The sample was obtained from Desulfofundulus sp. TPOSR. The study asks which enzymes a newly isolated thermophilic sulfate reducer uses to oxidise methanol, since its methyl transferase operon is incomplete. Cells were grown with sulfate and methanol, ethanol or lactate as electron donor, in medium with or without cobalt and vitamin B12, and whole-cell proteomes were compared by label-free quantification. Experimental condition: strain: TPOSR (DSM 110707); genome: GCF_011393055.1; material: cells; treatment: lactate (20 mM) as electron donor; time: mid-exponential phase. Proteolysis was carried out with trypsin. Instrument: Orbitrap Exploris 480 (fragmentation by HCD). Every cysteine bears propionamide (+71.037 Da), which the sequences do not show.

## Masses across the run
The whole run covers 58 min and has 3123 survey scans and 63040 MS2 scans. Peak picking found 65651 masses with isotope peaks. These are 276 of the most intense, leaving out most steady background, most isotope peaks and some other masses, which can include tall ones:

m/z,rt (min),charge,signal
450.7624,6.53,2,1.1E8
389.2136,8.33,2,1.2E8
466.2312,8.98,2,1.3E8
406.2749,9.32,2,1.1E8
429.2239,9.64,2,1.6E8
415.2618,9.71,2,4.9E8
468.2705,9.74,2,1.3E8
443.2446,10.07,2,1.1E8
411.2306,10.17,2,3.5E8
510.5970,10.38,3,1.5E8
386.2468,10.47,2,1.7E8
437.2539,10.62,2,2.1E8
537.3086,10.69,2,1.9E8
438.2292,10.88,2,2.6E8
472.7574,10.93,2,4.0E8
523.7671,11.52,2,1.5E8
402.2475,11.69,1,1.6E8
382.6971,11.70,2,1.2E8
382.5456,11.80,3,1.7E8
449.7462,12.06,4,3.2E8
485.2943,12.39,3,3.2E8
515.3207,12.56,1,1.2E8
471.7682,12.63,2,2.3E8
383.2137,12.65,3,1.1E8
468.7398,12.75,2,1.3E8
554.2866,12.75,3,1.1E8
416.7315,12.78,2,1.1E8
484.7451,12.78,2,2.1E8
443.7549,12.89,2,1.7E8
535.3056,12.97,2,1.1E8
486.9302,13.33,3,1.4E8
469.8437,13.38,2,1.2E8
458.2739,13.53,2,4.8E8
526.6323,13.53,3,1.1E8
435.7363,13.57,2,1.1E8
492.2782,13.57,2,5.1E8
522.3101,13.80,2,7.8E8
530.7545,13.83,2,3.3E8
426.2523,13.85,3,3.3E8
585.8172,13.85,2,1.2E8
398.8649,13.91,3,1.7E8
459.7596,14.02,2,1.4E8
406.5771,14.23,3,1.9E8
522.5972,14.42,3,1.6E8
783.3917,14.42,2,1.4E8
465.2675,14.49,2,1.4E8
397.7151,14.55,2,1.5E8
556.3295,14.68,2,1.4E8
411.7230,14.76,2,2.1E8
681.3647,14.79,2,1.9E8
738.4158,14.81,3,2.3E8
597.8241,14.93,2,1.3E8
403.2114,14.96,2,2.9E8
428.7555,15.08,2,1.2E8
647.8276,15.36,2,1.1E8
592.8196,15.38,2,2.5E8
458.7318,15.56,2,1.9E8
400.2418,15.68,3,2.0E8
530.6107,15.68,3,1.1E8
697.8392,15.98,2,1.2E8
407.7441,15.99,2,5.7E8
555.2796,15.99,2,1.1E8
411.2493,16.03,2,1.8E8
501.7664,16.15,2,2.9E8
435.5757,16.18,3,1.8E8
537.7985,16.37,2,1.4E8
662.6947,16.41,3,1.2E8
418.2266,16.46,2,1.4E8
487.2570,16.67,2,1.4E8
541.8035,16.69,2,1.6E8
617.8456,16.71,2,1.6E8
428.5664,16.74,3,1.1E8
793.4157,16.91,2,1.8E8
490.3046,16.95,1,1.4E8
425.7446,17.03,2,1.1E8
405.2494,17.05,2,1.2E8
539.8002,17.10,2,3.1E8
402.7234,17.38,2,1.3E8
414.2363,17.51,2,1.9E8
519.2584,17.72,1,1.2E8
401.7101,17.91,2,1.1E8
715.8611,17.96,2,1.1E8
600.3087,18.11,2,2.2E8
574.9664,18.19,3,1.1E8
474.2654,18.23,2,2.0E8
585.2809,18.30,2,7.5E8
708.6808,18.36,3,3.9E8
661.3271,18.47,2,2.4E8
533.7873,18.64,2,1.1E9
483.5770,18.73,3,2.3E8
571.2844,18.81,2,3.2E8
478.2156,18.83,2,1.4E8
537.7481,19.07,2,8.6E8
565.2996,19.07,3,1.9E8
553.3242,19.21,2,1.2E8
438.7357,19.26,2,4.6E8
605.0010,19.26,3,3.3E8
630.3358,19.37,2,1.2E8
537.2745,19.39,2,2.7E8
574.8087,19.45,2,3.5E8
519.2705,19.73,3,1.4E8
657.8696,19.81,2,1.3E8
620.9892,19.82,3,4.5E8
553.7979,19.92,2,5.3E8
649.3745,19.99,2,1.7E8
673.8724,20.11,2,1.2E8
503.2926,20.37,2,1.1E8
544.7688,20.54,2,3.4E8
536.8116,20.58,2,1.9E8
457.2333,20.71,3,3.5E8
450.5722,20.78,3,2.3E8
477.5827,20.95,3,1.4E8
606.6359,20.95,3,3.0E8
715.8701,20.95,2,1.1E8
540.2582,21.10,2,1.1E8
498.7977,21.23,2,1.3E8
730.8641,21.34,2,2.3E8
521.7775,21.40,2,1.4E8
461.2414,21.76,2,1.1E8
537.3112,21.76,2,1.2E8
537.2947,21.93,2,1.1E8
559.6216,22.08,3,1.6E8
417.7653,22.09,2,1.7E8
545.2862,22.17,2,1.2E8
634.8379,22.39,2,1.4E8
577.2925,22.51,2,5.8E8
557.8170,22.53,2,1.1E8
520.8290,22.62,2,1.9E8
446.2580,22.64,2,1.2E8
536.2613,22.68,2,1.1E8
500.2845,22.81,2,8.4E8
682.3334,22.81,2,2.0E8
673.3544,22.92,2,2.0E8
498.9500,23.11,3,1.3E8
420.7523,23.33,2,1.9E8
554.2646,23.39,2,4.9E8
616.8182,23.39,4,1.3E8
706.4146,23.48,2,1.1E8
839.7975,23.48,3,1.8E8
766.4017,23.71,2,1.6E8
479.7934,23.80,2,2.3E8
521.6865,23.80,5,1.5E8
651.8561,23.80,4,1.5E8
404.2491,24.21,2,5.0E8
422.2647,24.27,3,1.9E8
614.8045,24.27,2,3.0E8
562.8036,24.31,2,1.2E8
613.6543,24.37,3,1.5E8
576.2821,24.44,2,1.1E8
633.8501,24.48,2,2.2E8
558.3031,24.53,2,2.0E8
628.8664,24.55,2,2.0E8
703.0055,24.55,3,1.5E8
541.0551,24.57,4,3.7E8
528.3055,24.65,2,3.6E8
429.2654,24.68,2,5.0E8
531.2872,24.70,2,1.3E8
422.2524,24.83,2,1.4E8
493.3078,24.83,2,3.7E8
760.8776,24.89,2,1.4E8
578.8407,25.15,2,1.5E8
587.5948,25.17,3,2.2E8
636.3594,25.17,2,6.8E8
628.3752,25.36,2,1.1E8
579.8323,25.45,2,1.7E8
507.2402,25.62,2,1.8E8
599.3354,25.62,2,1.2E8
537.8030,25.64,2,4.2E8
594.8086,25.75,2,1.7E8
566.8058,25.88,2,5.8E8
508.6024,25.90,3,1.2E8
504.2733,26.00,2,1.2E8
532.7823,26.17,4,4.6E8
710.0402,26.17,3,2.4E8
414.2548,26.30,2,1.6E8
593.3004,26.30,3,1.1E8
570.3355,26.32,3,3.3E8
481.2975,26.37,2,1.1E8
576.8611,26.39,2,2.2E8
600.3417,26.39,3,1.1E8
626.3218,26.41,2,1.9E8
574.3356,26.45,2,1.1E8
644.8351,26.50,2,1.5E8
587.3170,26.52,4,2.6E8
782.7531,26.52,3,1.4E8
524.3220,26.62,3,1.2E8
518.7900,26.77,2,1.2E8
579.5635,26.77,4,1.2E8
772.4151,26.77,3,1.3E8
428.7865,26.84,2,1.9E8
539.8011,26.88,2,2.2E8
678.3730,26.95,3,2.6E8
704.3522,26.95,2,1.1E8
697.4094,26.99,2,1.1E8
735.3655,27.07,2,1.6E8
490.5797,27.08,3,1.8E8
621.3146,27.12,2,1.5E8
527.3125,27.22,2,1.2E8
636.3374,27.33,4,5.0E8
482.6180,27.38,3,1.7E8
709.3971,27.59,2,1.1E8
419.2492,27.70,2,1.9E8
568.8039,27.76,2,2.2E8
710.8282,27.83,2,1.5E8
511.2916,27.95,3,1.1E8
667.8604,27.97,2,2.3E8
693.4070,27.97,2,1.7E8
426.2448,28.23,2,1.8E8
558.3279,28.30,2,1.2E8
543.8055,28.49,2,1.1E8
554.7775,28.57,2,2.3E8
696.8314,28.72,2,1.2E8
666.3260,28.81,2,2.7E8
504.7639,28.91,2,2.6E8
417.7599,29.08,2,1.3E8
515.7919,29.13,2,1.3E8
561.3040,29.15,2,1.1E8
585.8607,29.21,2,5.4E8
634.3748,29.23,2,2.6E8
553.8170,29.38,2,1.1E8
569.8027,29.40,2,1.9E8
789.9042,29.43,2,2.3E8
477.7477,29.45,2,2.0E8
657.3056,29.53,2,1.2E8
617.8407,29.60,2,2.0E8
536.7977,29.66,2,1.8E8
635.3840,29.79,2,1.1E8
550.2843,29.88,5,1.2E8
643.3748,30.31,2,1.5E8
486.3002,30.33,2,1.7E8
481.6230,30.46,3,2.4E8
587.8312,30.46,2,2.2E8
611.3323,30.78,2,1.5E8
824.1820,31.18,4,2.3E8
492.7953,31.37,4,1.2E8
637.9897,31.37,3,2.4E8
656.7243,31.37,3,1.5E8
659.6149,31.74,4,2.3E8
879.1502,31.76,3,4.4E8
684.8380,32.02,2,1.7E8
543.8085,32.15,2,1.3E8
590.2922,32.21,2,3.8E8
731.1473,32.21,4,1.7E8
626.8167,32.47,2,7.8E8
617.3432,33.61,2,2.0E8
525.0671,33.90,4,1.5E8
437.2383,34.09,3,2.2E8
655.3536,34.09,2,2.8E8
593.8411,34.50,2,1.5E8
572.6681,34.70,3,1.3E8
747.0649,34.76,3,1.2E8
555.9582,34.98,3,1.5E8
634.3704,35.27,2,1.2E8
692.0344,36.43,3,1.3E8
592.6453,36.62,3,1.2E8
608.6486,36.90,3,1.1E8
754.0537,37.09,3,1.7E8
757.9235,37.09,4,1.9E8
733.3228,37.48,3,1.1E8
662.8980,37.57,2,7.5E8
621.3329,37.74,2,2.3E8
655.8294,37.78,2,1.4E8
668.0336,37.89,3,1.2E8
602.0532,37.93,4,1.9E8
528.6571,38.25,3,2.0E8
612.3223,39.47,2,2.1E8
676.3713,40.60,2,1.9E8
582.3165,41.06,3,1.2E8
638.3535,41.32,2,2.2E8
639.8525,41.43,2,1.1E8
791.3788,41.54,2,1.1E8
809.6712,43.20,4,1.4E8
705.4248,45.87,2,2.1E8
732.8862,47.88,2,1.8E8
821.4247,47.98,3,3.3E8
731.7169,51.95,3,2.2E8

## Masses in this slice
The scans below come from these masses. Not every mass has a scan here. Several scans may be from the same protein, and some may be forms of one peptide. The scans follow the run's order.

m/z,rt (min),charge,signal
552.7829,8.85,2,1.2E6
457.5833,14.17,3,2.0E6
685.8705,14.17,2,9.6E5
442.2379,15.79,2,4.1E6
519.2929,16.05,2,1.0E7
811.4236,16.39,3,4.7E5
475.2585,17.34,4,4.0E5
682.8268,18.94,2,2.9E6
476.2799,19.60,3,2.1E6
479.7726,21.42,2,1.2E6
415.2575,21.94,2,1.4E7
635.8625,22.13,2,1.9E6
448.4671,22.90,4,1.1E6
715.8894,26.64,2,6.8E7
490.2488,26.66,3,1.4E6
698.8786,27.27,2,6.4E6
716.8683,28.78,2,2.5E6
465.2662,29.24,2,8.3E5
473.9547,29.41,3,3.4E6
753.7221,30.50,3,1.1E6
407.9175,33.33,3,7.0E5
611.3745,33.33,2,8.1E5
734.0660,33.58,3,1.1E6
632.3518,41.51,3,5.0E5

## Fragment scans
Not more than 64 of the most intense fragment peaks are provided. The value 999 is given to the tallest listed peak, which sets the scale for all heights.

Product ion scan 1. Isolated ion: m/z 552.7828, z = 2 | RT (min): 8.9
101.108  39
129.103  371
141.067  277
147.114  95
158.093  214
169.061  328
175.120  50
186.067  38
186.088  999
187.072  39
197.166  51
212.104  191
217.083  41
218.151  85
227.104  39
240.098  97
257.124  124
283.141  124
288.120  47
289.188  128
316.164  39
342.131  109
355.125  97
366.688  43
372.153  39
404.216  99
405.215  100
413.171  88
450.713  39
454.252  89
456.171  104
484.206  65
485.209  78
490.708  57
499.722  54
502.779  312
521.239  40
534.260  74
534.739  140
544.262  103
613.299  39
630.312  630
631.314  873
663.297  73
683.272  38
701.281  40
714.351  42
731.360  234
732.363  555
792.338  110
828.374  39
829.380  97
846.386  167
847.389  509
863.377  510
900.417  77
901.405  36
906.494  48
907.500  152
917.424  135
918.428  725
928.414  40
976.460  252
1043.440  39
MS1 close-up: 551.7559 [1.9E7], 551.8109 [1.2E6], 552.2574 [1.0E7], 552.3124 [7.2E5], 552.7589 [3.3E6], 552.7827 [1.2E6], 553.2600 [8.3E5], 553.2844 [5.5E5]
Potential peptides:
* KLAEEETER	90%
From: ATP-dependent Clp protease ATP-binding subunit ClpC (SAMN02745219_02750, A0A1M6JZ95, Desulfofundulus thermosubterraneus)
Ions assigned: y_7 (863.38) | y_8 (976.46) | y_1-NH3 (158.09) | y_6 (792.34) | y_3 (405.22) | y_5 (663.30) | y_1 (175.12) | a_1 (101.11)
Probable co-eluting peptide: ANADTPEDAAK, 2+, precursor 551.76. Ions: y_1 (147.11) | b_2 (186.09) | y_2 (218.15) | b_3 (257.12) | y_3 (289.19) | b_4 (372.15) | y_4 (404.22) | y_6 (630.31) | y_7 (731.36) | y_8 (846.39) | y_9 (917.42)

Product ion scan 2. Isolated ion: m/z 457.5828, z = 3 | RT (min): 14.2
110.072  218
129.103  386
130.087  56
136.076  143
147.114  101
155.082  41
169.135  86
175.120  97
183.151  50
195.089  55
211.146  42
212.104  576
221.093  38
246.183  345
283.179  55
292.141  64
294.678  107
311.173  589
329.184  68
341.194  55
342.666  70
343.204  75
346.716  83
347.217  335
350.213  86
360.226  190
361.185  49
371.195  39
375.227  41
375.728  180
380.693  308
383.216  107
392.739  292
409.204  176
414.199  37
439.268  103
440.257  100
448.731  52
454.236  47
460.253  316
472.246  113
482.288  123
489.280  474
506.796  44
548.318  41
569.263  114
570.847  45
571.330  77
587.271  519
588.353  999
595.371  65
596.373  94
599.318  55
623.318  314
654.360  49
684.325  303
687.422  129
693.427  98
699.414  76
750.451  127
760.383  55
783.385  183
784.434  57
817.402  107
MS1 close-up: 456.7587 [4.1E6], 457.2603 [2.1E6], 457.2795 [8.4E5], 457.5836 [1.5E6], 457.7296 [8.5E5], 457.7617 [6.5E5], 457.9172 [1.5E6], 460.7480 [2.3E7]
Potential peptides:
* DDKLDPVVGREK	99%
From: ATP-dependent Clp protease ATP-binding subunit ClpC (SAMN02745219_02750, A0A1M6JZ95, Desulfofundulus thermosubterraneus)
Ions assigned: y_5 (588.35) | b_5 (587.27) | y_4 (489.28) | y_1-H2O (129.10) | b_6 (684.33) | y_7++ (392.74) | b_7 (783.39) | y_6 (687.42) | b_5-H2O (569.26) | b_4 (472.25) | y_5++ (294.68) | y_1 (147.11) | y_5-NH3 (571.33) | b_6++ (342.67) | y_1-NH3 (130.09) | b_4-H2O (454.24) | y_10++ (570.85) | y_9++ (506.80)

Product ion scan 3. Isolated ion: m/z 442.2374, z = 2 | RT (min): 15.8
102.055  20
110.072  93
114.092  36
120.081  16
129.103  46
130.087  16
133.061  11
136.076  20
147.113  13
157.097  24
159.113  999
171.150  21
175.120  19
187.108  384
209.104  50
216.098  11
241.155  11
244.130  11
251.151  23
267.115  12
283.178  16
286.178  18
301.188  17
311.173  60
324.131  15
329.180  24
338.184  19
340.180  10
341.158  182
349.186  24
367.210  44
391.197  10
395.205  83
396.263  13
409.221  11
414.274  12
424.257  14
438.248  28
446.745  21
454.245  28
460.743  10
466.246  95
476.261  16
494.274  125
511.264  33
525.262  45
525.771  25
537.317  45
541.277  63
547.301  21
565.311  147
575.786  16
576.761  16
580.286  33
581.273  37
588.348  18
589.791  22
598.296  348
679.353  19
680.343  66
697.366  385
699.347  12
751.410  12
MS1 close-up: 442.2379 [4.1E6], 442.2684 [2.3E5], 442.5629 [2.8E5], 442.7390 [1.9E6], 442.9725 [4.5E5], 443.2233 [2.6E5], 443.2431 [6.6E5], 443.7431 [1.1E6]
Potential peptides:
* SVVGSLHAN	99%
From: Fe-S oxidoreductase (SAMN02745219_03061, A0A1M6L5A7, Desulfofundulus thermosubterraneus)
Ions assigned: a_2 (159.11) | y_7 (697.37) | b_2 (187.11) | y_6 (598.30) | y_3 (341.16) | Imm-H (110.07) | int(GSLH) (395.21) | y_7-NH3 (680.34) | y_5 (541.28) | int(HA) (209.10) | int(VG-CO) (129.10) | y_6-NH3 (581.27) | y_6-H2O (580.29) | y_4 (454.25) | int(VG) (157.10) | y_7++ (349.19) | int(LH) (251.15) | int(SLH) (338.18) | y_7-H2O (679.35) | b_3 (286.18) | y_3-NH3 (324.13) | b_8 (751.41) | int(SLHA) (409.22) | int(VGS) (244.13) | y_1 (133.06) | y_7-H2O++ (340.18)

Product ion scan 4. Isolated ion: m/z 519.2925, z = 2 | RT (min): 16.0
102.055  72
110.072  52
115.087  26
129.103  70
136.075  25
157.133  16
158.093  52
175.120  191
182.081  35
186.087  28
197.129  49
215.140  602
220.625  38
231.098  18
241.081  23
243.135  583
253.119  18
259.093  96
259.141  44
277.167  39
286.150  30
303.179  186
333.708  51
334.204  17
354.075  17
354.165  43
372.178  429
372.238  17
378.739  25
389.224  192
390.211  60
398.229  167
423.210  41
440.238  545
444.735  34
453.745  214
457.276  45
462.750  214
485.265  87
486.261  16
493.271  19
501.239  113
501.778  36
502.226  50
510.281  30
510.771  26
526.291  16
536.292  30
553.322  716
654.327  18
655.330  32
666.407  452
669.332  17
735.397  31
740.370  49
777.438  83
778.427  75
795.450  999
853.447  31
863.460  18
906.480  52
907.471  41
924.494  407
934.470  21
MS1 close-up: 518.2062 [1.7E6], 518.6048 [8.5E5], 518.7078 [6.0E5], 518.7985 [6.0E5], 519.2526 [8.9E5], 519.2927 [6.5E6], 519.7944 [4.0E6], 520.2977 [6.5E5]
Potential peptides:
* LEEILHQR	99%
From: ATP-dependent Clp protease ATP-binding subunit ClpC (SAMN02745219_02750, A0A1M6JZ95, Desulfofundulus thermosubterraneus)
Ions assigned: y_6 (795.45) | y_4 (553.32) | a_2 (215.14) | b_2 (243.14) | y_3 (440.24) | y_5 (666.41) | b_3 (372.18) | y_7 (924.49) | y_7++ (462.75) | y_7-H2O++ (453.75) | y_6-H2O++ (389.22) | y_1 (175.12) | y_2 (303.18) | y_6++ (398.23) | int(EE) (259.09) | b_4 (485.27) | y_6-H2O (777.44) | y_6-NH3 (778.43) | Imm-E (102.06) | Imm-H (110.07) | y_1-NH3 (158.09) | y_7-H2O (906.48) | y_5++ (333.71) | b_3-H2O (354.17) | y_3-NH3 (423.21) | y_7-NH3 (907.47) | y_4++ (277.17) | y_2-NH3 (286.15) | y_4-NH3 (536.29) | int(EE-H2O) (241.08) | int(EE-CO) (231.10) | b_7 (863.46)

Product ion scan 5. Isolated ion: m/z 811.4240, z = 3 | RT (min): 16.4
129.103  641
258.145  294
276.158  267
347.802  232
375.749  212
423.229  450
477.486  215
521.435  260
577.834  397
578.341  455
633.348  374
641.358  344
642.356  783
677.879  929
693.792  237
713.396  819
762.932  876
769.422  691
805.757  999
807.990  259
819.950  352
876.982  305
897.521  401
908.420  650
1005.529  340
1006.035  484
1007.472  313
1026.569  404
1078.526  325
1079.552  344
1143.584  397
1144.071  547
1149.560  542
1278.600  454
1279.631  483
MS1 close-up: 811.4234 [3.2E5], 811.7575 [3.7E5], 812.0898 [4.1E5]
Potential peptides:
* RIEEIQKEKEAAVNNQEFEK	99%
From: ATP-dependent Clp protease ATP-binding subunit ClpC (SAMN02745219_02750, A0A1M6JZ95, Desulfofundulus thermosubterraneus)
Ions assigned: parent-NH3+++ (805.76) | b_11++ (677.88) | b_13++ (762.93) | b_12++ (713.40) | b_10++ (642.36) | b_6 (769.42) | y_7 (908.42) | y_1-H2O (129.10) | y_10 (1149.56) | b_17++ 13C (1006.04) | b_9++ 13C (578.34) | y_11 (1278.60) | y_3 (423.23) | b_8 (1026.57) | b_7 (897.52) | b_9++ (577.83) | b_19++ (1143.58) | b_10-H2O++ (633.35) | b_14++ (819.95) | b_5 (641.36) | b_17++ (1005.53) | y_9 (1078.53) | y_8 (1007.47) | b_15++ (876.98) | y_2-H2O (258.15) | y_2 (276.16)

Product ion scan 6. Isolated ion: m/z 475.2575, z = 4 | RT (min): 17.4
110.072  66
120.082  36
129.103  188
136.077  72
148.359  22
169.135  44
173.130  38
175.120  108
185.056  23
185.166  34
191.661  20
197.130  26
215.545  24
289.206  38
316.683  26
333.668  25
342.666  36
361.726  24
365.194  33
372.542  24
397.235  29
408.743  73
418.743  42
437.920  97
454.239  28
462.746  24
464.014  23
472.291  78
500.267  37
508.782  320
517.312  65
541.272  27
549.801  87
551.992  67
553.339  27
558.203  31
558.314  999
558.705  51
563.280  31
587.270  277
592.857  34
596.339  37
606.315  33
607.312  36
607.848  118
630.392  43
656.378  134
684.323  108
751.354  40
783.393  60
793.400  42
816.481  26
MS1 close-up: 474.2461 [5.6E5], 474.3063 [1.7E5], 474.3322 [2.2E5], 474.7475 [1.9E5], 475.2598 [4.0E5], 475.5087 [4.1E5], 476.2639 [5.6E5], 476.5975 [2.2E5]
Against scan 2, the neutral mass is about 527.27 Da heavier. Recurring here: that scan's b_5, b_6, b_6++ and b_7. Moved by the same mass, divided by the ion's charge: that scan's y_5++ to 558.31 (y_9++ here), y_7++ to 656.38 (y_11++ here).
Potential peptides:
* DDKLDPVVGREKEIER	90%
From: ATP-dependent Clp protease ATP-binding subunit ClpC (SAMN02745219_02750, A0A1M6JZ95, Desulfofundulus thermosubterraneus)
Ions assigned: y_9++ (558.31) | y_8++ (508.78) | b_5 (587.27) | y_11++ (656.38) | y_10++ (607.85) | y_1 (175.12) | b_6 (684.32) | y_11+++ (437.92) | y_9-NH3++ (549.80) | b_7 (783.39) | int(PV-CO) (169.14) | y_8-NH3++ (500.27) | b_6++ (342.67) | int(PV) (197.13) | y_9+++ (372.54)

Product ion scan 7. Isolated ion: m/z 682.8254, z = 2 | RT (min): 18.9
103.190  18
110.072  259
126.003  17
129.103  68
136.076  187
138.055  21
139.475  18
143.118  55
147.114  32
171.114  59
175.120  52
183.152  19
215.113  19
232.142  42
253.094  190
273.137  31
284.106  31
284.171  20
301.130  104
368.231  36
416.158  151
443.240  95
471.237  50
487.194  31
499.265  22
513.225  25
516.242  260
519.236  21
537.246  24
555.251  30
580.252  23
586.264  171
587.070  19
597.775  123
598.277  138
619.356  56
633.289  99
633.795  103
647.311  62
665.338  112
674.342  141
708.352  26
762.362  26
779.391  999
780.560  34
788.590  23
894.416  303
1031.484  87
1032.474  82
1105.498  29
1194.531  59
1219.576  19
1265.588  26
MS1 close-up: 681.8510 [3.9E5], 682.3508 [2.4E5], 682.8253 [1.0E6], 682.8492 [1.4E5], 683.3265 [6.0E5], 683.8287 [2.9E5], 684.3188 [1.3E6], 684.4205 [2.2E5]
Potential peptides:
* VAYHDPCYLGR	99%
From: Fe-S oxidoreductase (SAMN02745219_03061, A0A1M6L5A7, Desulfofundulus thermosubterraneus)
Ions assigned: y_6 (779.39) | y_7 (894.42) | y_8++ (516.24) | Imm-H (110.07) | int(HD) (253.09) | Imm-Y (136.08) | b_5 (586.26) | int(YHD) (416.16) | y_9++ 13C (598.28) | y_9++ (597.78) | int(YH) (301.13) | y_10++ 13C (633.80) | y_10++ (633.29) | a_4 (443.24) | y_8 (1031.48) | b_2 (171.11) | y_9 (1194.53) | a_2 (143.12) | y_1 (175.12) | b_4 (471.24) | y_2 (232.14) | int(AYHD) (487.19) | int(YH-CO) (273.14) | y_10 (1265.59) | y_6-NH3 (762.36) | y_2-NH3 (215.11)

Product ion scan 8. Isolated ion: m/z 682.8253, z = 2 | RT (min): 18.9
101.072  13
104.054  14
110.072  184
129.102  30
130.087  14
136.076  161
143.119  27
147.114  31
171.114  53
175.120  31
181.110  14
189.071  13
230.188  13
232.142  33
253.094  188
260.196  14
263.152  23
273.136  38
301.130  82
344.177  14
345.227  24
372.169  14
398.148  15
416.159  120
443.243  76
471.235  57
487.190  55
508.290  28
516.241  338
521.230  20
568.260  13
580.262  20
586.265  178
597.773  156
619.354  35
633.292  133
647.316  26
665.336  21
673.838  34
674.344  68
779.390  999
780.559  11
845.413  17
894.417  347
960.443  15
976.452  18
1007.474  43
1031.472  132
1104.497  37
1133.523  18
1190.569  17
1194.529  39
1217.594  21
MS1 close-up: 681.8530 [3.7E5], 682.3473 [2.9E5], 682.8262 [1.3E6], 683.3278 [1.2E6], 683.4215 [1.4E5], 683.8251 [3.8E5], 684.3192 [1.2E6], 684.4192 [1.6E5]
Same precursor as scan 7 and at about the same time. Shared peaks include scan 7's y_1, y_2, y_6, y_7, y_8, y_8++, y_9++ and y_10++.
Potential peptides:
* VAYHDPCYLGR	99%
From: Fe-S oxidoreductase (SAMN02745219_03061, A0A1M6L5A7, Desulfofundulus thermosubterraneus)
Ions assigned: y_6 (779.39) | y_7 (894.42) | y_8++ (516.24) | int(HD) (253.09) | Imm-H (110.07) | b_5 (586.27) | Imm-Y (136.08) | y_9++ (597.77) | y_10++ (633.29) | y_8 (1031.47) | int(YHD) (416.16) | int(YH) (301.13) | a_4 (443.24) | b_4 (471.24) | b_2 (171.11) | int(YH-CO) (273.14) | y_2 (232.14) | y_1 (175.12) | y_4 (508.29) | a_2 (143.12) | y_3 (345.23) | b_9 (1133.52) | int(AYH) (372.17)

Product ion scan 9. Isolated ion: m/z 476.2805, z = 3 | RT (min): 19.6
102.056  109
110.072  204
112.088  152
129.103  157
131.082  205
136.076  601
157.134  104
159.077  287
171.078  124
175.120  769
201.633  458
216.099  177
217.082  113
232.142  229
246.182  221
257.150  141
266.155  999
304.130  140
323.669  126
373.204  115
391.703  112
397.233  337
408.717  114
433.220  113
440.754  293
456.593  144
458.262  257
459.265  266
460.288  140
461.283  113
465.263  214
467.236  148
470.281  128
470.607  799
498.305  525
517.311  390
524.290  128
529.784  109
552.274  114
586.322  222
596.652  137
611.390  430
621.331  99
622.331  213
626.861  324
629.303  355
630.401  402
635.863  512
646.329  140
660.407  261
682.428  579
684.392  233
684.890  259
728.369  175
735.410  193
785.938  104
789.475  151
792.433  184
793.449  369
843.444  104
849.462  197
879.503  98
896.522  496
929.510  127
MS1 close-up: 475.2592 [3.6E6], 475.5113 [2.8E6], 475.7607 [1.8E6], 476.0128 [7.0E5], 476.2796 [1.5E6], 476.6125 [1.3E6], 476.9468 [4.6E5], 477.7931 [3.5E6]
Potential peptides:
* RVLELAVDEARR	99%
From: ATP-dependent Clp protease ATP-binding subunit ClpC (SAMN02745219_02750, A0A1M6JZ95, Desulfofundulus thermosubterraneus)
Ions assigned: y_4++ (266.16) | parent-NH3+++ (470.61) | y_1 (175.12) | b_6 (682.43) | b_4 (498.31) | y_11++ (635.86) | b_8 (896.52) | y_3++ (201.63) | b_5 (611.39) | y_5-NH3 (629.30) | b_11++ (626.86) | y_10++ (586.32) | y_8++ (465.26) | y_6-NH3 (728.37) | Imm-R-NH3 (112.09) | y_4-H2O++ (257.15) | y_5 (646.33) | y_8 (929.51) | y_5++ (323.67) | y_6++ (373.20) | y_7++ (408.72) | y_9++ (529.78) | Imm-E (102.06) | b_8-NH3 (879.50)

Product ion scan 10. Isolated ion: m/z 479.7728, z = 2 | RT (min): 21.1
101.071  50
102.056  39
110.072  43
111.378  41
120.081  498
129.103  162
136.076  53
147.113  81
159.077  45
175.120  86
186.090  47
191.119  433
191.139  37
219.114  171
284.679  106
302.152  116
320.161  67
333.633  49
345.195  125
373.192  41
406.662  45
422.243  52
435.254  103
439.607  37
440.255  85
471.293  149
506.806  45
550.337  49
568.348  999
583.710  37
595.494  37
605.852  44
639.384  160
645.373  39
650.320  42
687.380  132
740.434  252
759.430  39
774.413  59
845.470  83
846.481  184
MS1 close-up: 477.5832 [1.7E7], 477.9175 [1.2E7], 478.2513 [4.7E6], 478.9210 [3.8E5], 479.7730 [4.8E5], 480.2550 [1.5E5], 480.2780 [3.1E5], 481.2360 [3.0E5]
Potential peptides:
* AFTAPPNLK	99%
From: ATP-dependent Clp protease ATP-binding subunit ClpC (SAMN02745219_02750, A0A1M6JZ95, Desulfofundulus thermosubterraneus)
Ions assigned: y_5 (568.35) | Imm-F (120.08) | a_2 (191.12) | y_7 (740.43) | b_2 (219.11) | y_1-H2O (129.10) | y_6 (639.38) | y_4 (471.29) | b_3-H2O (302.15) | y_5++ (284.68) | y_8-H2O++ (435.25) | y_1 (147.11) | b_3 (320.16) | int(PPNL) (422.24) | b_4-H2O (373.19)

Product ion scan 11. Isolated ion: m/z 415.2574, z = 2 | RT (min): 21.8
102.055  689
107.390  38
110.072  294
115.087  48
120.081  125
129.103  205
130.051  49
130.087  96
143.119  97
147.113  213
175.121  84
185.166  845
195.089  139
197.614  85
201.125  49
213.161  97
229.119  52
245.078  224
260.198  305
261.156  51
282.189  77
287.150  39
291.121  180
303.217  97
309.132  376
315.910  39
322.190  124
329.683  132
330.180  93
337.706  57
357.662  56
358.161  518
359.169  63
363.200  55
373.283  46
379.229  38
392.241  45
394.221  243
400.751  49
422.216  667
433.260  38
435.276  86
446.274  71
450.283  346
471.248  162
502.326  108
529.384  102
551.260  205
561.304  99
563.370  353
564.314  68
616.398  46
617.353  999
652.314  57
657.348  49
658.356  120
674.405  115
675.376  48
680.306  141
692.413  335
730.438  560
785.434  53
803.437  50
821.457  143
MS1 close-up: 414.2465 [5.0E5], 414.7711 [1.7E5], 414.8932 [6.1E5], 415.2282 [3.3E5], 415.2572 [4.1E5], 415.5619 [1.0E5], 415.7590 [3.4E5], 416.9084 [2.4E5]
Potential peptides:
* VIDEIIK	99%
From: ATP-dependent Clp protease ATP-binding subunit ClpC (SAMN02745219_02750, A0A1M6JZ95, Desulfofundulus thermosubterraneus)
Ions assigned: y_5 (617.35) | a_2 (185.17) | Imm-E (102.06) | y_6 (730.44) | int(IDE) (358.16) | y_2 (260.20) | y_1 (147.11) | y_1-H2O (129.10) | int(IDEI) (471.25) | y_4 (502.33) | b_2 (213.16) | y_1-NH3 (130.09) | y_3 (373.28)

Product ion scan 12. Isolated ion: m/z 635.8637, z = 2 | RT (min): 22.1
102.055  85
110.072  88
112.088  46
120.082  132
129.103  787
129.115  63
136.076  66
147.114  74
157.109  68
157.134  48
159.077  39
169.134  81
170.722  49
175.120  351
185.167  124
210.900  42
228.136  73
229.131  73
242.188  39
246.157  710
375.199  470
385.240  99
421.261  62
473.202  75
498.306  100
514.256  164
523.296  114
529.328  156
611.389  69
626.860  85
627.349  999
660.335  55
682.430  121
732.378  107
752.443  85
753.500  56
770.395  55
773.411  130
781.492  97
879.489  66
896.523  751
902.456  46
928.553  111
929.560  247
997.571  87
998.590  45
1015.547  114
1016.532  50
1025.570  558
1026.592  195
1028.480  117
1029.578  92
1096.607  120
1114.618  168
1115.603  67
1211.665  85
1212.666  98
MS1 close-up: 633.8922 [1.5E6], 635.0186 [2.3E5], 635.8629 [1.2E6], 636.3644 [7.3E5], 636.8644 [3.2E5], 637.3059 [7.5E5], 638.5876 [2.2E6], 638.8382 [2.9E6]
Against scan 9, this peptide measures about 156.11 Da lighter. The peaks in common include that scan's b_4, b_5, b_6, b_8 and y_1. Shifted by that mass: that scan's y_8 to 773.41 (y_7 here).
Potential peptides:
* RVLELAVDEAR	99%
From: ATP-dependent Clp protease ATP-binding subunit ClpC (SAMN02745219_02750, A0A1M6JZ95, Desulfofundulus thermosubterraneus)
Ions assigned: parent-NH3++ (627.35) | b_8 (896.52) | y_2 (246.16) | b_9 (1025.57) | y_3 (375.20) | y_1 (175.12) | y_10 (1114.62) | y_7 (773.41) | b_6 (682.43) | b_10 (1096.61) | y_9 (1015.55) | b_4 (498.31) | b_7 (781.49) | a_9 (997.57) | parent-H2O++ (626.86) | Imm-E (102.06) | y_4-NH3 (473.20) | y_2-NH3 (229.13) | b_5 (611.39) | y_1-H2O (157.11) | b_8-NH3 (879.49) | a_1 (129.12) | a_7 (753.50) | y_6 (660.34) | Imm-R-NH3 (112.09) | y_8 (902.46)

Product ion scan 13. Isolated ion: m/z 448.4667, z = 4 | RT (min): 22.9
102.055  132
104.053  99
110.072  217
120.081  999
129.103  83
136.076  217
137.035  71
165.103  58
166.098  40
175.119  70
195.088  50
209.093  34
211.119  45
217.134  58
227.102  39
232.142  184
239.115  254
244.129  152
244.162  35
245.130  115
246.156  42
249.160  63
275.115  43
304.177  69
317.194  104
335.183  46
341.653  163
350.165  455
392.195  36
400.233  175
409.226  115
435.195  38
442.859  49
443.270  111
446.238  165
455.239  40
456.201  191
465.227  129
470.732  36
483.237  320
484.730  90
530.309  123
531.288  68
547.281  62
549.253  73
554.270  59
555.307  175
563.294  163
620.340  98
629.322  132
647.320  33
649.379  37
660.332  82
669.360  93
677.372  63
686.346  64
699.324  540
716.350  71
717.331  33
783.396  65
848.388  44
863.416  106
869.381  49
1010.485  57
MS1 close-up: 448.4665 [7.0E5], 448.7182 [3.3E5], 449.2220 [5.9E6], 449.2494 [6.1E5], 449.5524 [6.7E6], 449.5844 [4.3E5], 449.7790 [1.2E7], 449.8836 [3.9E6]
Potential peptides:
* MKEHDVEVEFTEAAR	99%
From: ATP-dependent Clp protease ATP-binding subunit ClpC (SAMN02745219_02750, A0A1M6JZ95, Desulfofundulus thermosubterraneus)
Ions assigned: Imm-F (120.08) | Imm-H (110.07) | y_4 (446.24) | Imm-E (102.06) | y_3 (317.19) | Imm-M (104.05) | b_8++ (484.73) | b_9++ (549.25) | y_1 (175.12) | y_5 (547.28) | b_7 (869.38) | y_2 (246.16) | b_7++ (435.20)
Probable co-eluting peptide: RFPPGMEEQVR, 3+, precursor 449.23. Ions: b_2 (304.18) | y_4 (531.29) | b_5 (555.31) | y_5 (660.33) | b_6 (686.35) | y_7 (848.39)

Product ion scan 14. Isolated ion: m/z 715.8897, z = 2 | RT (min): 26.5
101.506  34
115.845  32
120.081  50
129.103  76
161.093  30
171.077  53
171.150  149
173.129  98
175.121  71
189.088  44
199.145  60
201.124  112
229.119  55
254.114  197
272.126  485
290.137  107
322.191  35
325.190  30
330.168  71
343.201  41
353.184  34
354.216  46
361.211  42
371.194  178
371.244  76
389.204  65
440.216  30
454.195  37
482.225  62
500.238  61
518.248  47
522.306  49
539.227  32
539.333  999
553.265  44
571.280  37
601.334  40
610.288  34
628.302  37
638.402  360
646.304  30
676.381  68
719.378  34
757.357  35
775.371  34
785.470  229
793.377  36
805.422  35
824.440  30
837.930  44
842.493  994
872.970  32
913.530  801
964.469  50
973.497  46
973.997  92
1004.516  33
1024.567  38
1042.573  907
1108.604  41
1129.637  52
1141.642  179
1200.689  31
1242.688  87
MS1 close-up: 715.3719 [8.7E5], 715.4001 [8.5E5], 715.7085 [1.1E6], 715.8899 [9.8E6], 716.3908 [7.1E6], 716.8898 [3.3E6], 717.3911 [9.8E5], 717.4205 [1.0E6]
Potential peptides:
* STTVEAGFVPAPVR	99%
From: Fe-S oxidoreductase (SAMN02745219_03061, A0A1M6L5A7, Desulfofundulus thermosubterraneus)
Ions assigned: y_5 (539.33) | y_8 (842.49) | y_10 (1042.57) | y_9 (913.53) | b_3-H2O (272.13) | y_6 (638.40) | y_7 (785.47) | y_11 (1141.64) | b_4-H2O (371.19) | int(TV) (201.12) | b_3 (290.14) | int(TV-CO) (173.13) | y_12 (1242.69) | y_3 (371.24) | y_1 (175.12) | int(TVE) (330.17) | b_4 (389.20) | b_5-H2O (500.24) | int(VE) (229.12) | b_2-H2O (171.08) | Imm-F (120.08) | y_5-NH3 (522.31) | b_5 (518.25) | y_3-NH3 (354.22) | b_2 (189.09) | a_4 (361.21) | y_10-H2O (1024.57) | b_6-H2O (571.28) | b_7-H2O (628.30) | b_8 (793.38) | b_8-H2O (775.37) | a_2 (161.09) | b_7 (646.30)

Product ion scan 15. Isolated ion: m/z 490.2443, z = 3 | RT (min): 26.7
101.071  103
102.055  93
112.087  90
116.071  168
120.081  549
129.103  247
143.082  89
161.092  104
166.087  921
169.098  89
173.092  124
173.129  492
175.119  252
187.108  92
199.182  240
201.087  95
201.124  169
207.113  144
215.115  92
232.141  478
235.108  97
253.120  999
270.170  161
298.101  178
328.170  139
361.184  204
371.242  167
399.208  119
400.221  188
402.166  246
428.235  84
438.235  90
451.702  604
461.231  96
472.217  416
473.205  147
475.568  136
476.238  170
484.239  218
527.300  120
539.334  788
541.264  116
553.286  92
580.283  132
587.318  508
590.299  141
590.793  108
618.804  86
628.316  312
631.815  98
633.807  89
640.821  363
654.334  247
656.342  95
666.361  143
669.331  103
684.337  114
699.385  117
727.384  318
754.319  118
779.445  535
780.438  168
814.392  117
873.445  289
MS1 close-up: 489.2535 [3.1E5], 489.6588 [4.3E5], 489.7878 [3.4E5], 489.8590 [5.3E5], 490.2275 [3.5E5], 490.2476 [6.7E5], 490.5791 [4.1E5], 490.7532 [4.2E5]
Potential peptides:
* STTVEAGFVPAPVR + a calcium ion in place of two protons (+37.947 Da) (site open)	40%
From: Fe-S oxidoreductase (SAMN02745219_03061, A0A1M6L5A7, Desulfofundulus thermosubterraneus), if the peptide is right
Ions assigned: y_5 (539.33) | Imm-F (120.08) | y_12++ (640.82) | y_1 (175.12) | parent-H2O+++ (484.24) | y_3 (371.24) | y_5++ (270.17) | y_11++ (590.30) | a_2 (161.09) | y_12-H2O++ (631.82) | y_13+++ (461.23) | Imm-R-NH3 (112.09)

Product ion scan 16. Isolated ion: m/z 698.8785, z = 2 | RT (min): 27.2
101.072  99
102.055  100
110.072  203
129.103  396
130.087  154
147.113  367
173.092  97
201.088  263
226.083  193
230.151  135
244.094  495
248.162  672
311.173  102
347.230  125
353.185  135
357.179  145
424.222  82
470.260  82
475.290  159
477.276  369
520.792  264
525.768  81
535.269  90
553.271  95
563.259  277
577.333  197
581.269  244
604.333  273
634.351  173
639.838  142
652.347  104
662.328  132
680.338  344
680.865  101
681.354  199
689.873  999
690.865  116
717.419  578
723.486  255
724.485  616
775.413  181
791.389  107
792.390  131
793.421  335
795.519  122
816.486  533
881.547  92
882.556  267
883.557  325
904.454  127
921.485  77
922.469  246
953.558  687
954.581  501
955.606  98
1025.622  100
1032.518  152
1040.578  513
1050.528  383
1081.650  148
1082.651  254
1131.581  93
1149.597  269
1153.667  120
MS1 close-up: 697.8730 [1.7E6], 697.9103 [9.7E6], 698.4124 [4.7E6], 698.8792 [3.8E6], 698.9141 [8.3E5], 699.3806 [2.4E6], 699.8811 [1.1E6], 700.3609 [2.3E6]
Potential peptides:
* ENLSHVIEQVTK	99%
From: Pyridoxal phosphate homeostasis protein (SAMN02745219_00665, A0A1M6CFQ8, Desulfofundulus thermosubterraneus)
Ions assigned: parent-H2O++ (689.87) | y_2 (248.16) | y_6 (717.42) | y_7 (816.49) | y_9 (1040.58) | b_2 (244.09) | y_1-H2O (129.10) | b_9 (1050.53) | y_8++ (477.28) | y_1 (147.11) | b_6 (680.34) | b_7 (793.42) | b_5-H2O (563.26) | y_5 (604.33) | b_10 (1149.60) | y_9++ (520.79) | b_8 (922.47) | b_5 (581.27) | Imm-H (110.07) | y_10++ (577.33) | b_2-H2O (226.08) | b_7-H2O (775.41) | y_11++ (634.35) | y_4 (475.29) | y_1-NH3 (130.09) | b_9-H2O (1032.52) | b_3 (357.18) | y_2-H2O (230.15) | b_6-H2O (662.33) | b_8-H2O (904.45) | y_3 (347.23) | y_10 (1153.67) | a_6 (652.35) | a_1 (102.06) | Imm-Q (101.07) | a_5 (553.27) | b_10-H2O (1131.58) | int(VIEQ) (470.26) | b_9++ (525.77)

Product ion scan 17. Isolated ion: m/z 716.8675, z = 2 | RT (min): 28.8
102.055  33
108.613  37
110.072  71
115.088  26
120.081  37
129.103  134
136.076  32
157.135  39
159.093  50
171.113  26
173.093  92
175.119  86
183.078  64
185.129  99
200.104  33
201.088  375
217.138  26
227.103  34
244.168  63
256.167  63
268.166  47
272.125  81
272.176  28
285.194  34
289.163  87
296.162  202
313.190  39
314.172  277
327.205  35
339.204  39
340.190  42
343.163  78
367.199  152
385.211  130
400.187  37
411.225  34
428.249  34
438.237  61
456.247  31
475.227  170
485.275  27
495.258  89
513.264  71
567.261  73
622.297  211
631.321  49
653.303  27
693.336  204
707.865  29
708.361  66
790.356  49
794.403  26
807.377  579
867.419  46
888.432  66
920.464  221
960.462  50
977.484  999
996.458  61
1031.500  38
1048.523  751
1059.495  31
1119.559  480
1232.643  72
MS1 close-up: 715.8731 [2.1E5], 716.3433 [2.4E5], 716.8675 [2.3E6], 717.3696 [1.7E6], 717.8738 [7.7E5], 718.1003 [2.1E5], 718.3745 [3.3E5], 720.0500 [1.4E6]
Potential peptides:
* EALAAGINAFGENR	99%
From: Pyridoxal phosphate homeostasis protein (SAMN02745219_00665, A0A1M6CFQ8, Desulfofundulus thermosubterraneus)
Ions assigned: y_9 (977.48) | y_10 (1048.52) | y_7 (807.38) | y_11 (1119.56) | b_2 (201.09) | b_3 (314.17) | y_8 (920.46) | y_5 (622.30) | y_6 (693.34) | b_3-H2O (296.16) | y_4 (475.23) | b_4-H2O (367.20) | b_4 (385.21) | int(AL) (185.13) | a_2 (173.09) | b_6-H2O (495.26) | y_2 (289.16) | y_1 (175.12) | y_12 (1232.64) | b_6 (513.26) | b_2-H2O (183.08) | int(ALA) (256.17) | b_5-H2O (438.24) | y_9-NH3 (960.46) | y_7-NH3 (790.36) | int(LAAG) (313.19) | int(AL-CO) (157.14) | y_10-NH3 (1031.50) | Imm-F (120.08) | int(ALAA) (327.21) | a_5 (428.25) | int(AAG) (200.10) | a_1 (102.06) | b_5 (456.25) | parent-H2O++ (707.87) | a_6 (485.28) | b_9-NH3 (794.40) | int(GI) (171.11)

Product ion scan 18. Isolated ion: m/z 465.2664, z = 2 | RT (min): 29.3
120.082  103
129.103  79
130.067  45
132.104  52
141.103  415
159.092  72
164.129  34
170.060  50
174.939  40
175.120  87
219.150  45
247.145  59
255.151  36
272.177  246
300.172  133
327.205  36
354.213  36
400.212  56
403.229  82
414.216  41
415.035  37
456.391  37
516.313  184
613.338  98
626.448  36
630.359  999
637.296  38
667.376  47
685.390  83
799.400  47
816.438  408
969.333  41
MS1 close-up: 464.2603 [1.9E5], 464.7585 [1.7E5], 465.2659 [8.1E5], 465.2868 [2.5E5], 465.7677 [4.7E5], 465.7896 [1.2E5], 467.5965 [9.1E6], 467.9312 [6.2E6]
Potential peptides:
* IWNLVER	99%
From: DNA-protecting protein DprA (dprA, A0A6N7IMR6, Desulfofundulus thermobenzoicus)
Ions assigned: y_5 (630.36) | y_6 (816.44) | a_2 (272.18) | y_4 (516.31) | b_2 (300.17) | y_5-NH3 (613.34) | y_1 (175.12) | y_3 (403.23) | Imm-W (159.09) | y_6-NH3++ (400.21) | b_3 (414.22) | int(NLV) (327.21)

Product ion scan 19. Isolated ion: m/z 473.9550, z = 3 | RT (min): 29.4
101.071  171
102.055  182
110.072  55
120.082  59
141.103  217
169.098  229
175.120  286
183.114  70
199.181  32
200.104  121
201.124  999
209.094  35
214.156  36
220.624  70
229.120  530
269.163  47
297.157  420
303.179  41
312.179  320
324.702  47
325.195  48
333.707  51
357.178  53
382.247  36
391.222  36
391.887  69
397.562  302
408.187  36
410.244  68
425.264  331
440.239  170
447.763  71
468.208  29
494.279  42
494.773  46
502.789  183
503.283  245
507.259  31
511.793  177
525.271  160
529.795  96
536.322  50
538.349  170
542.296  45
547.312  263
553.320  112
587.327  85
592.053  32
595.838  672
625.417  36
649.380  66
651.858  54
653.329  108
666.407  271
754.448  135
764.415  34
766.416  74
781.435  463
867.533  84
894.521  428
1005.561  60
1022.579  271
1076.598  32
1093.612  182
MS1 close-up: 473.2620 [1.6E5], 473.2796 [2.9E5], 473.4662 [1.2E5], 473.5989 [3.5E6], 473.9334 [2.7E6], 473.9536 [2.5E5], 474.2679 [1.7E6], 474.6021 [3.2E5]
Relative to scan 4, this peptide measures about 382.27 Da heavier. The peaks in common include that scan's y_1, y_2, y_3, y_4, y_5 and y_5++. Shifted by that mass: scan 4's b_3 to 754.45 (b_6 here), b_4 to 867.53 (b_7 here).
Potential peptides:
* LLRLEEILHQR	99%
From: ATP-dependent Clp protease ATP-binding subunit ClpC (SAMN02745219_02750, A0A1M6JZ95, Desulfofundulus thermosubterraneus)
Ions assigned: b_7-H2O++ (425.26) | y_1 (175.12) | y_5 (666.41) | Imm-E (102.06) | Imm-Q (101.07) | y_3 (440.24) | b_6 (754.45) | y_4 (553.32) | b_7 (867.53) | y_3++ (220.62) | y_5-NH3 (649.38) | Imm-H (110.07) | y_5++ (333.71) | y_5-NH3++ (325.20) | y_2 (303.18) | a_2 (199.18)
Probable co-eluting peptide: VEPAQLDQLLHR, 3+, precursor 473.60. Ions: b_2 (229.12) | y_2 (312.18) | b_5 (525.27) | y_4 (538.35) | y_6 (781.44) | y_7 (894.52) | y_8 (1022.58) | y_9 (1093.61)

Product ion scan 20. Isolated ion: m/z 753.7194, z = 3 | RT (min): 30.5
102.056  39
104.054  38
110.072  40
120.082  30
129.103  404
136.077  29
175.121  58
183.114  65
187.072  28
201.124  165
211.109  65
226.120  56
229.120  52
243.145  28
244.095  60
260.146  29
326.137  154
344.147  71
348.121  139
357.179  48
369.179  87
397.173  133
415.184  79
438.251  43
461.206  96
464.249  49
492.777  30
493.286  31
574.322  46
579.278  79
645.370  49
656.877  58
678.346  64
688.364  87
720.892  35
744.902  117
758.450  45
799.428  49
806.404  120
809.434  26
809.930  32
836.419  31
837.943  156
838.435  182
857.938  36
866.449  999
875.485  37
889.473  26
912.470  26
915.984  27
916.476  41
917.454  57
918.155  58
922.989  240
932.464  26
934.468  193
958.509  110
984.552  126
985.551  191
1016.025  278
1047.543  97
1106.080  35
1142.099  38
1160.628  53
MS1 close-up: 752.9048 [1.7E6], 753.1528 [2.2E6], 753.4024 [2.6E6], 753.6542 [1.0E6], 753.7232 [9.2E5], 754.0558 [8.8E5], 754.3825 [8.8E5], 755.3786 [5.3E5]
Potential peptides:
* EVDALGGEIGLNTDRTAIQMR	99%
From: tRNA uridine 5-carboxymethylaminomethyl modification enzyme MnmG (mnmG, A0A1M6D2K8, Desulfofundulus thermosubterraneus)
Ions assigned: y_16++ (866.45) | y_19++ (1016.03) | y_17++ (922.99) | a_2 (201.12) | y_15++ (837.94) | b_3-H2O (326.14) | b_4-H2O (397.17) | y_13++ (744.90) | y_18++ (958.51) | y_12++ (688.36) | b_4 (415.18) | b_3 (344.15) | b_2-H2O (211.11) | int(GGE) (244.10) | y_1 (175.12) | b_2 (229.12) | int(DALG) (357.18) | y_7++ (438.25) | a_1 (102.06) | Imm-M (104.05) | y_7 (875.49) | y_16-NH3++ (857.94) | y_14++ 13C (809.93) | int(DA) (187.07) | y_14++ (809.43)

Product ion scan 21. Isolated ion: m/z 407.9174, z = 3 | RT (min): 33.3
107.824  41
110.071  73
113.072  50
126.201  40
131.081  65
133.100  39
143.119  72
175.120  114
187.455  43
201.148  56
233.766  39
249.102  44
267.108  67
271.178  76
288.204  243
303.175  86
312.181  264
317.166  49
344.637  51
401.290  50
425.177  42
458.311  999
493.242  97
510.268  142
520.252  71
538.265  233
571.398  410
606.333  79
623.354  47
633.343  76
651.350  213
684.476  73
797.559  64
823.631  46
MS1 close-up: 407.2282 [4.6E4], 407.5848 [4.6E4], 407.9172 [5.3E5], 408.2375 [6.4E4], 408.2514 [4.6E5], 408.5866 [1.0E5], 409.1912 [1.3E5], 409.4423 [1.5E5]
Potential peptides:
* GTEHLLLGLIR	99%
From: ATP-dependent Clp protease ATP-binding subunit ClpC (SAMN02745219_02750, A0A1M6JZ95, Desulfofundulus thermosubterraneus)
Ions assigned: y_4 (458.31) | y_5 (571.40) | y_2 (288.20) | b_5 (538.27) | b_6 (651.35) | a_5 (510.27) | y_1 (175.12) | y_2-NH3 (271.18) | b_6-H2O (633.34) | Imm-H (110.07) | y_6 (684.48) | b_5-H2O (520.25) | int(EH) (267.11) | a_2 (131.08) | y_7 (797.56) | y_3++ (201.15) | y_3 (401.29) | a_6 (623.35) | int(EH-H2O) (249.10) | b_4 (425.18)

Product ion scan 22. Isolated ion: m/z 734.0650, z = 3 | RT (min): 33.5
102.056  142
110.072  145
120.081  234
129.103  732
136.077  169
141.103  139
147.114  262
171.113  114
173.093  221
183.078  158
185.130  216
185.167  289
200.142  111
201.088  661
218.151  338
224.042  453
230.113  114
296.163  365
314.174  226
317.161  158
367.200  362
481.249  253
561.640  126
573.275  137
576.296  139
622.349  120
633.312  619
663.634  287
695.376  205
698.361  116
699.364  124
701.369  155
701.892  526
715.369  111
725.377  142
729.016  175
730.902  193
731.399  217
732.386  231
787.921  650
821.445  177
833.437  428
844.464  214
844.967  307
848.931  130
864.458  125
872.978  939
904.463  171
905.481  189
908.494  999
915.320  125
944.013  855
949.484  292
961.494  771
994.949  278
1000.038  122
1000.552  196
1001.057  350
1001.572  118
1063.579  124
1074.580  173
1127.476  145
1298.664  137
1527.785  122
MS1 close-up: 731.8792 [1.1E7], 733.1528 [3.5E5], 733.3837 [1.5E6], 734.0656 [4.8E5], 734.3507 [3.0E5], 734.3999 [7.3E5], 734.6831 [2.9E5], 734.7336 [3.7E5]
Potential peptides:
* EALAAGINAFGENRVQELVAK	99%
From: Pyridoxal phosphate homeostasis protein (SAMN02745219_00665, A0A1M6CFQ8, Desulfofundulus thermosubterraneus)
Ions assigned: y_17++ (908.49) | y_16++ (872.98) | y_18++ (944.01) | y_1-H2O (129.10) | b_2 (201.09) | y_14++ (787.92) | b_3-H2O (296.16) | b_4-H2O (367.20) | y_19++ 13C (1001.06) | y_2 (218.15) | y_15++ 13C (844.97) | y_1 (147.11) | Imm-F (120.08) | b_3 (314.17) | a_2 (173.09) | y_13++ 13C (731.40) | int(AL) (185.13) | y_15++ (844.46) | y_12++ (695.38) | y_19++ (1000.55) | y_13++ (730.90) | b_2-H2O (183.08) | a_1 (102.06) | y_16-NH3++ (864.46) | int(GI) (171.11) | y_2-H2O (200.14)

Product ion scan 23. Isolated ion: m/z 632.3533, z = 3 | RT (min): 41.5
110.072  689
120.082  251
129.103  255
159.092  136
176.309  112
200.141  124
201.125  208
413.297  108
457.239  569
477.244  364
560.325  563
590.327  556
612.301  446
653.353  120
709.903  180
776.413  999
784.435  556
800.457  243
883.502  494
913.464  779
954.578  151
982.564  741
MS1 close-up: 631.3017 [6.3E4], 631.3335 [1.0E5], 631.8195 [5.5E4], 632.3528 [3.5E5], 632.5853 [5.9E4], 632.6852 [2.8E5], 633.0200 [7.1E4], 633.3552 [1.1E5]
Potential peptides:
* RLESLANVVHWLSSGAR	90%
From: Radical SAM superfamily protein (SAMN02745219_00382, A0A1M6BBW2, Desulfofundulus thermosubterraneus)
Ions assigned: y_7 (776.41) | y_8 (913.46) | b_9 (982.56) | Imm-H (110.07) | y_8++ (457.24) | b_10++ (560.33) | b_7 (784.44) | y_6 (590.33) | b_8 (883.50) | y_5 (477.24) | int(SL) (201.13) | b_12++ (709.90) | a_9 (954.58) | Imm-W (159.09) | b_11++ (653.35)

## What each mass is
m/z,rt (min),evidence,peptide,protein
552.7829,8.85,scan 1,KLAEEETER,ATP-dependent Clp protease ATP-binding subunit ClpC (A0A1M6JZ95)
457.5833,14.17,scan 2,DDKLDPVVGREK,ATP-dependent Clp protease ATP-binding subunit ClpC (A0A1M6JZ95)
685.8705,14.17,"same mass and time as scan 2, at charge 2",DDKLDPVVGREK,ATP-dependent Clp protease ATP-binding subunit ClpC (A0A1M6JZ95)
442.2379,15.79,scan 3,SVVGSLHAN,Fe-S oxidoreductase (A0A1M6L5A7)
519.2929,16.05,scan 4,LEEILHQR,ATP-dependent Clp protease ATP-binding subunit ClpC (A0A1M6JZ95)
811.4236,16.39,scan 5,RIEEIQKEKEAAVNNQEFEK,ATP-dependent Clp protease ATP-binding subunit ClpC (A0A1M6JZ95)
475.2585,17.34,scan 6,DDKLDPVVGREKEIER,ATP-dependent Clp protease ATP-binding subunit ClpC (A0A1M6JZ95)
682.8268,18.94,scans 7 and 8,VAYHDPCYLGR,Fe-S oxidoreductase (A0A1M6L5A7)
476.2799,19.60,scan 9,RVLELAVDEARR,ATP-dependent Clp protease ATP-binding subunit ClpC (A0A1M6JZ95)
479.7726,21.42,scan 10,AFTAPPNLK,ATP-dependent Clp protease ATP-binding subunit ClpC (A0A1M6JZ95)
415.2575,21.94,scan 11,VIDEIIK,ATP-dependent Clp protease ATP-binding subunit ClpC (A0A1M6JZ95)
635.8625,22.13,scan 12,RVLELAVDEAR,ATP-dependent Clp protease ATP-binding subunit ClpC (A0A1M6JZ95)
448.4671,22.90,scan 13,MKEHDVEVEFTEAAR,ATP-dependent Clp protease ATP-binding subunit ClpC (A0A1M6JZ95)
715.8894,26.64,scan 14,STTVEAGFVPAPVR,Fe-S oxidoreductase (A0A1M6L5A7)
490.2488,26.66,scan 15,"STTVEAGFVPAPVR plus a calcium ion in place of two protons (+37.947 Da), site not determined (only a guess)","Fe-S oxidoreductase (A0A1M6L5A7), if the peptide is right"
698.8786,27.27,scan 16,ENLSHVIEQVTK,Pyridoxal phosphate homeostasis protein (A0A1M6CFQ8)
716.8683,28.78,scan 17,EALAAGINAFGENR,Pyridoxal phosphate homeostasis protein (A0A1M6CFQ8)
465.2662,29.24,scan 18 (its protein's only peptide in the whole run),IWNLVER,dprA (rests on one peptide)
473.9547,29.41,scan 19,LLRLEEILHQR,ATP-dependent Clp protease ATP-binding subunit ClpC (A0A1M6JZ95)
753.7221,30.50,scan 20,EVDALGGEIGLNTDRTAIQMR,mnmG
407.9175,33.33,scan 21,GTEHLLLGLIR,ATP-dependent Clp protease ATP-binding subunit ClpC (A0A1M6JZ95)
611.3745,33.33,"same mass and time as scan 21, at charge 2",GTEHLLLGLIR,ATP-dependent Clp protease ATP-binding subunit ClpC (A0A1M6JZ95)
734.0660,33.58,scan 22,EALAAGINAFGENRVQELVAK,Pyridoxal phosphate homeostasis protein (A0A1M6CFQ8)
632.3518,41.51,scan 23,RLESLANVVHWLSSGAR,Radical SAM superfamily protein (A0A1M6BBW2)

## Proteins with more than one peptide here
- Scans 1, 2, 4, 5, 6, 9, 10, 11, 12, 13, 19 and 21: 12 peptides of ATP-dependent Clp protease ATP-binding subunit ClpC (SAMN02745219_02750, A0A1M6JZ95, Desulfofundulus thermosubterraneus). These scans cover residues 30-40, 87-98, 181-196, 269-275, 411-419, 424-443, 495-514 and 740-754 of its 828 residues.
- Scans 3, 7, 8 and 14: 3 peptides of Fe-S oxidoreductase (SAMN02745219_03061, A0A1M6L5A7, Desulfofundulus thermosubterraneus). These scans cover residues 99-121 and 274-284 of its 391 residues. Scan 15 may belong here too.
- Scans 16, 17 and 22: 3 peptides of Pyridoxal phosphate homeostasis protein (SAMN02745219_00665, A0A1M6CFQ8, Desulfofundulus thermosubterraneus). These scans cover residues 5-16 and 44-64 of its 240 residues.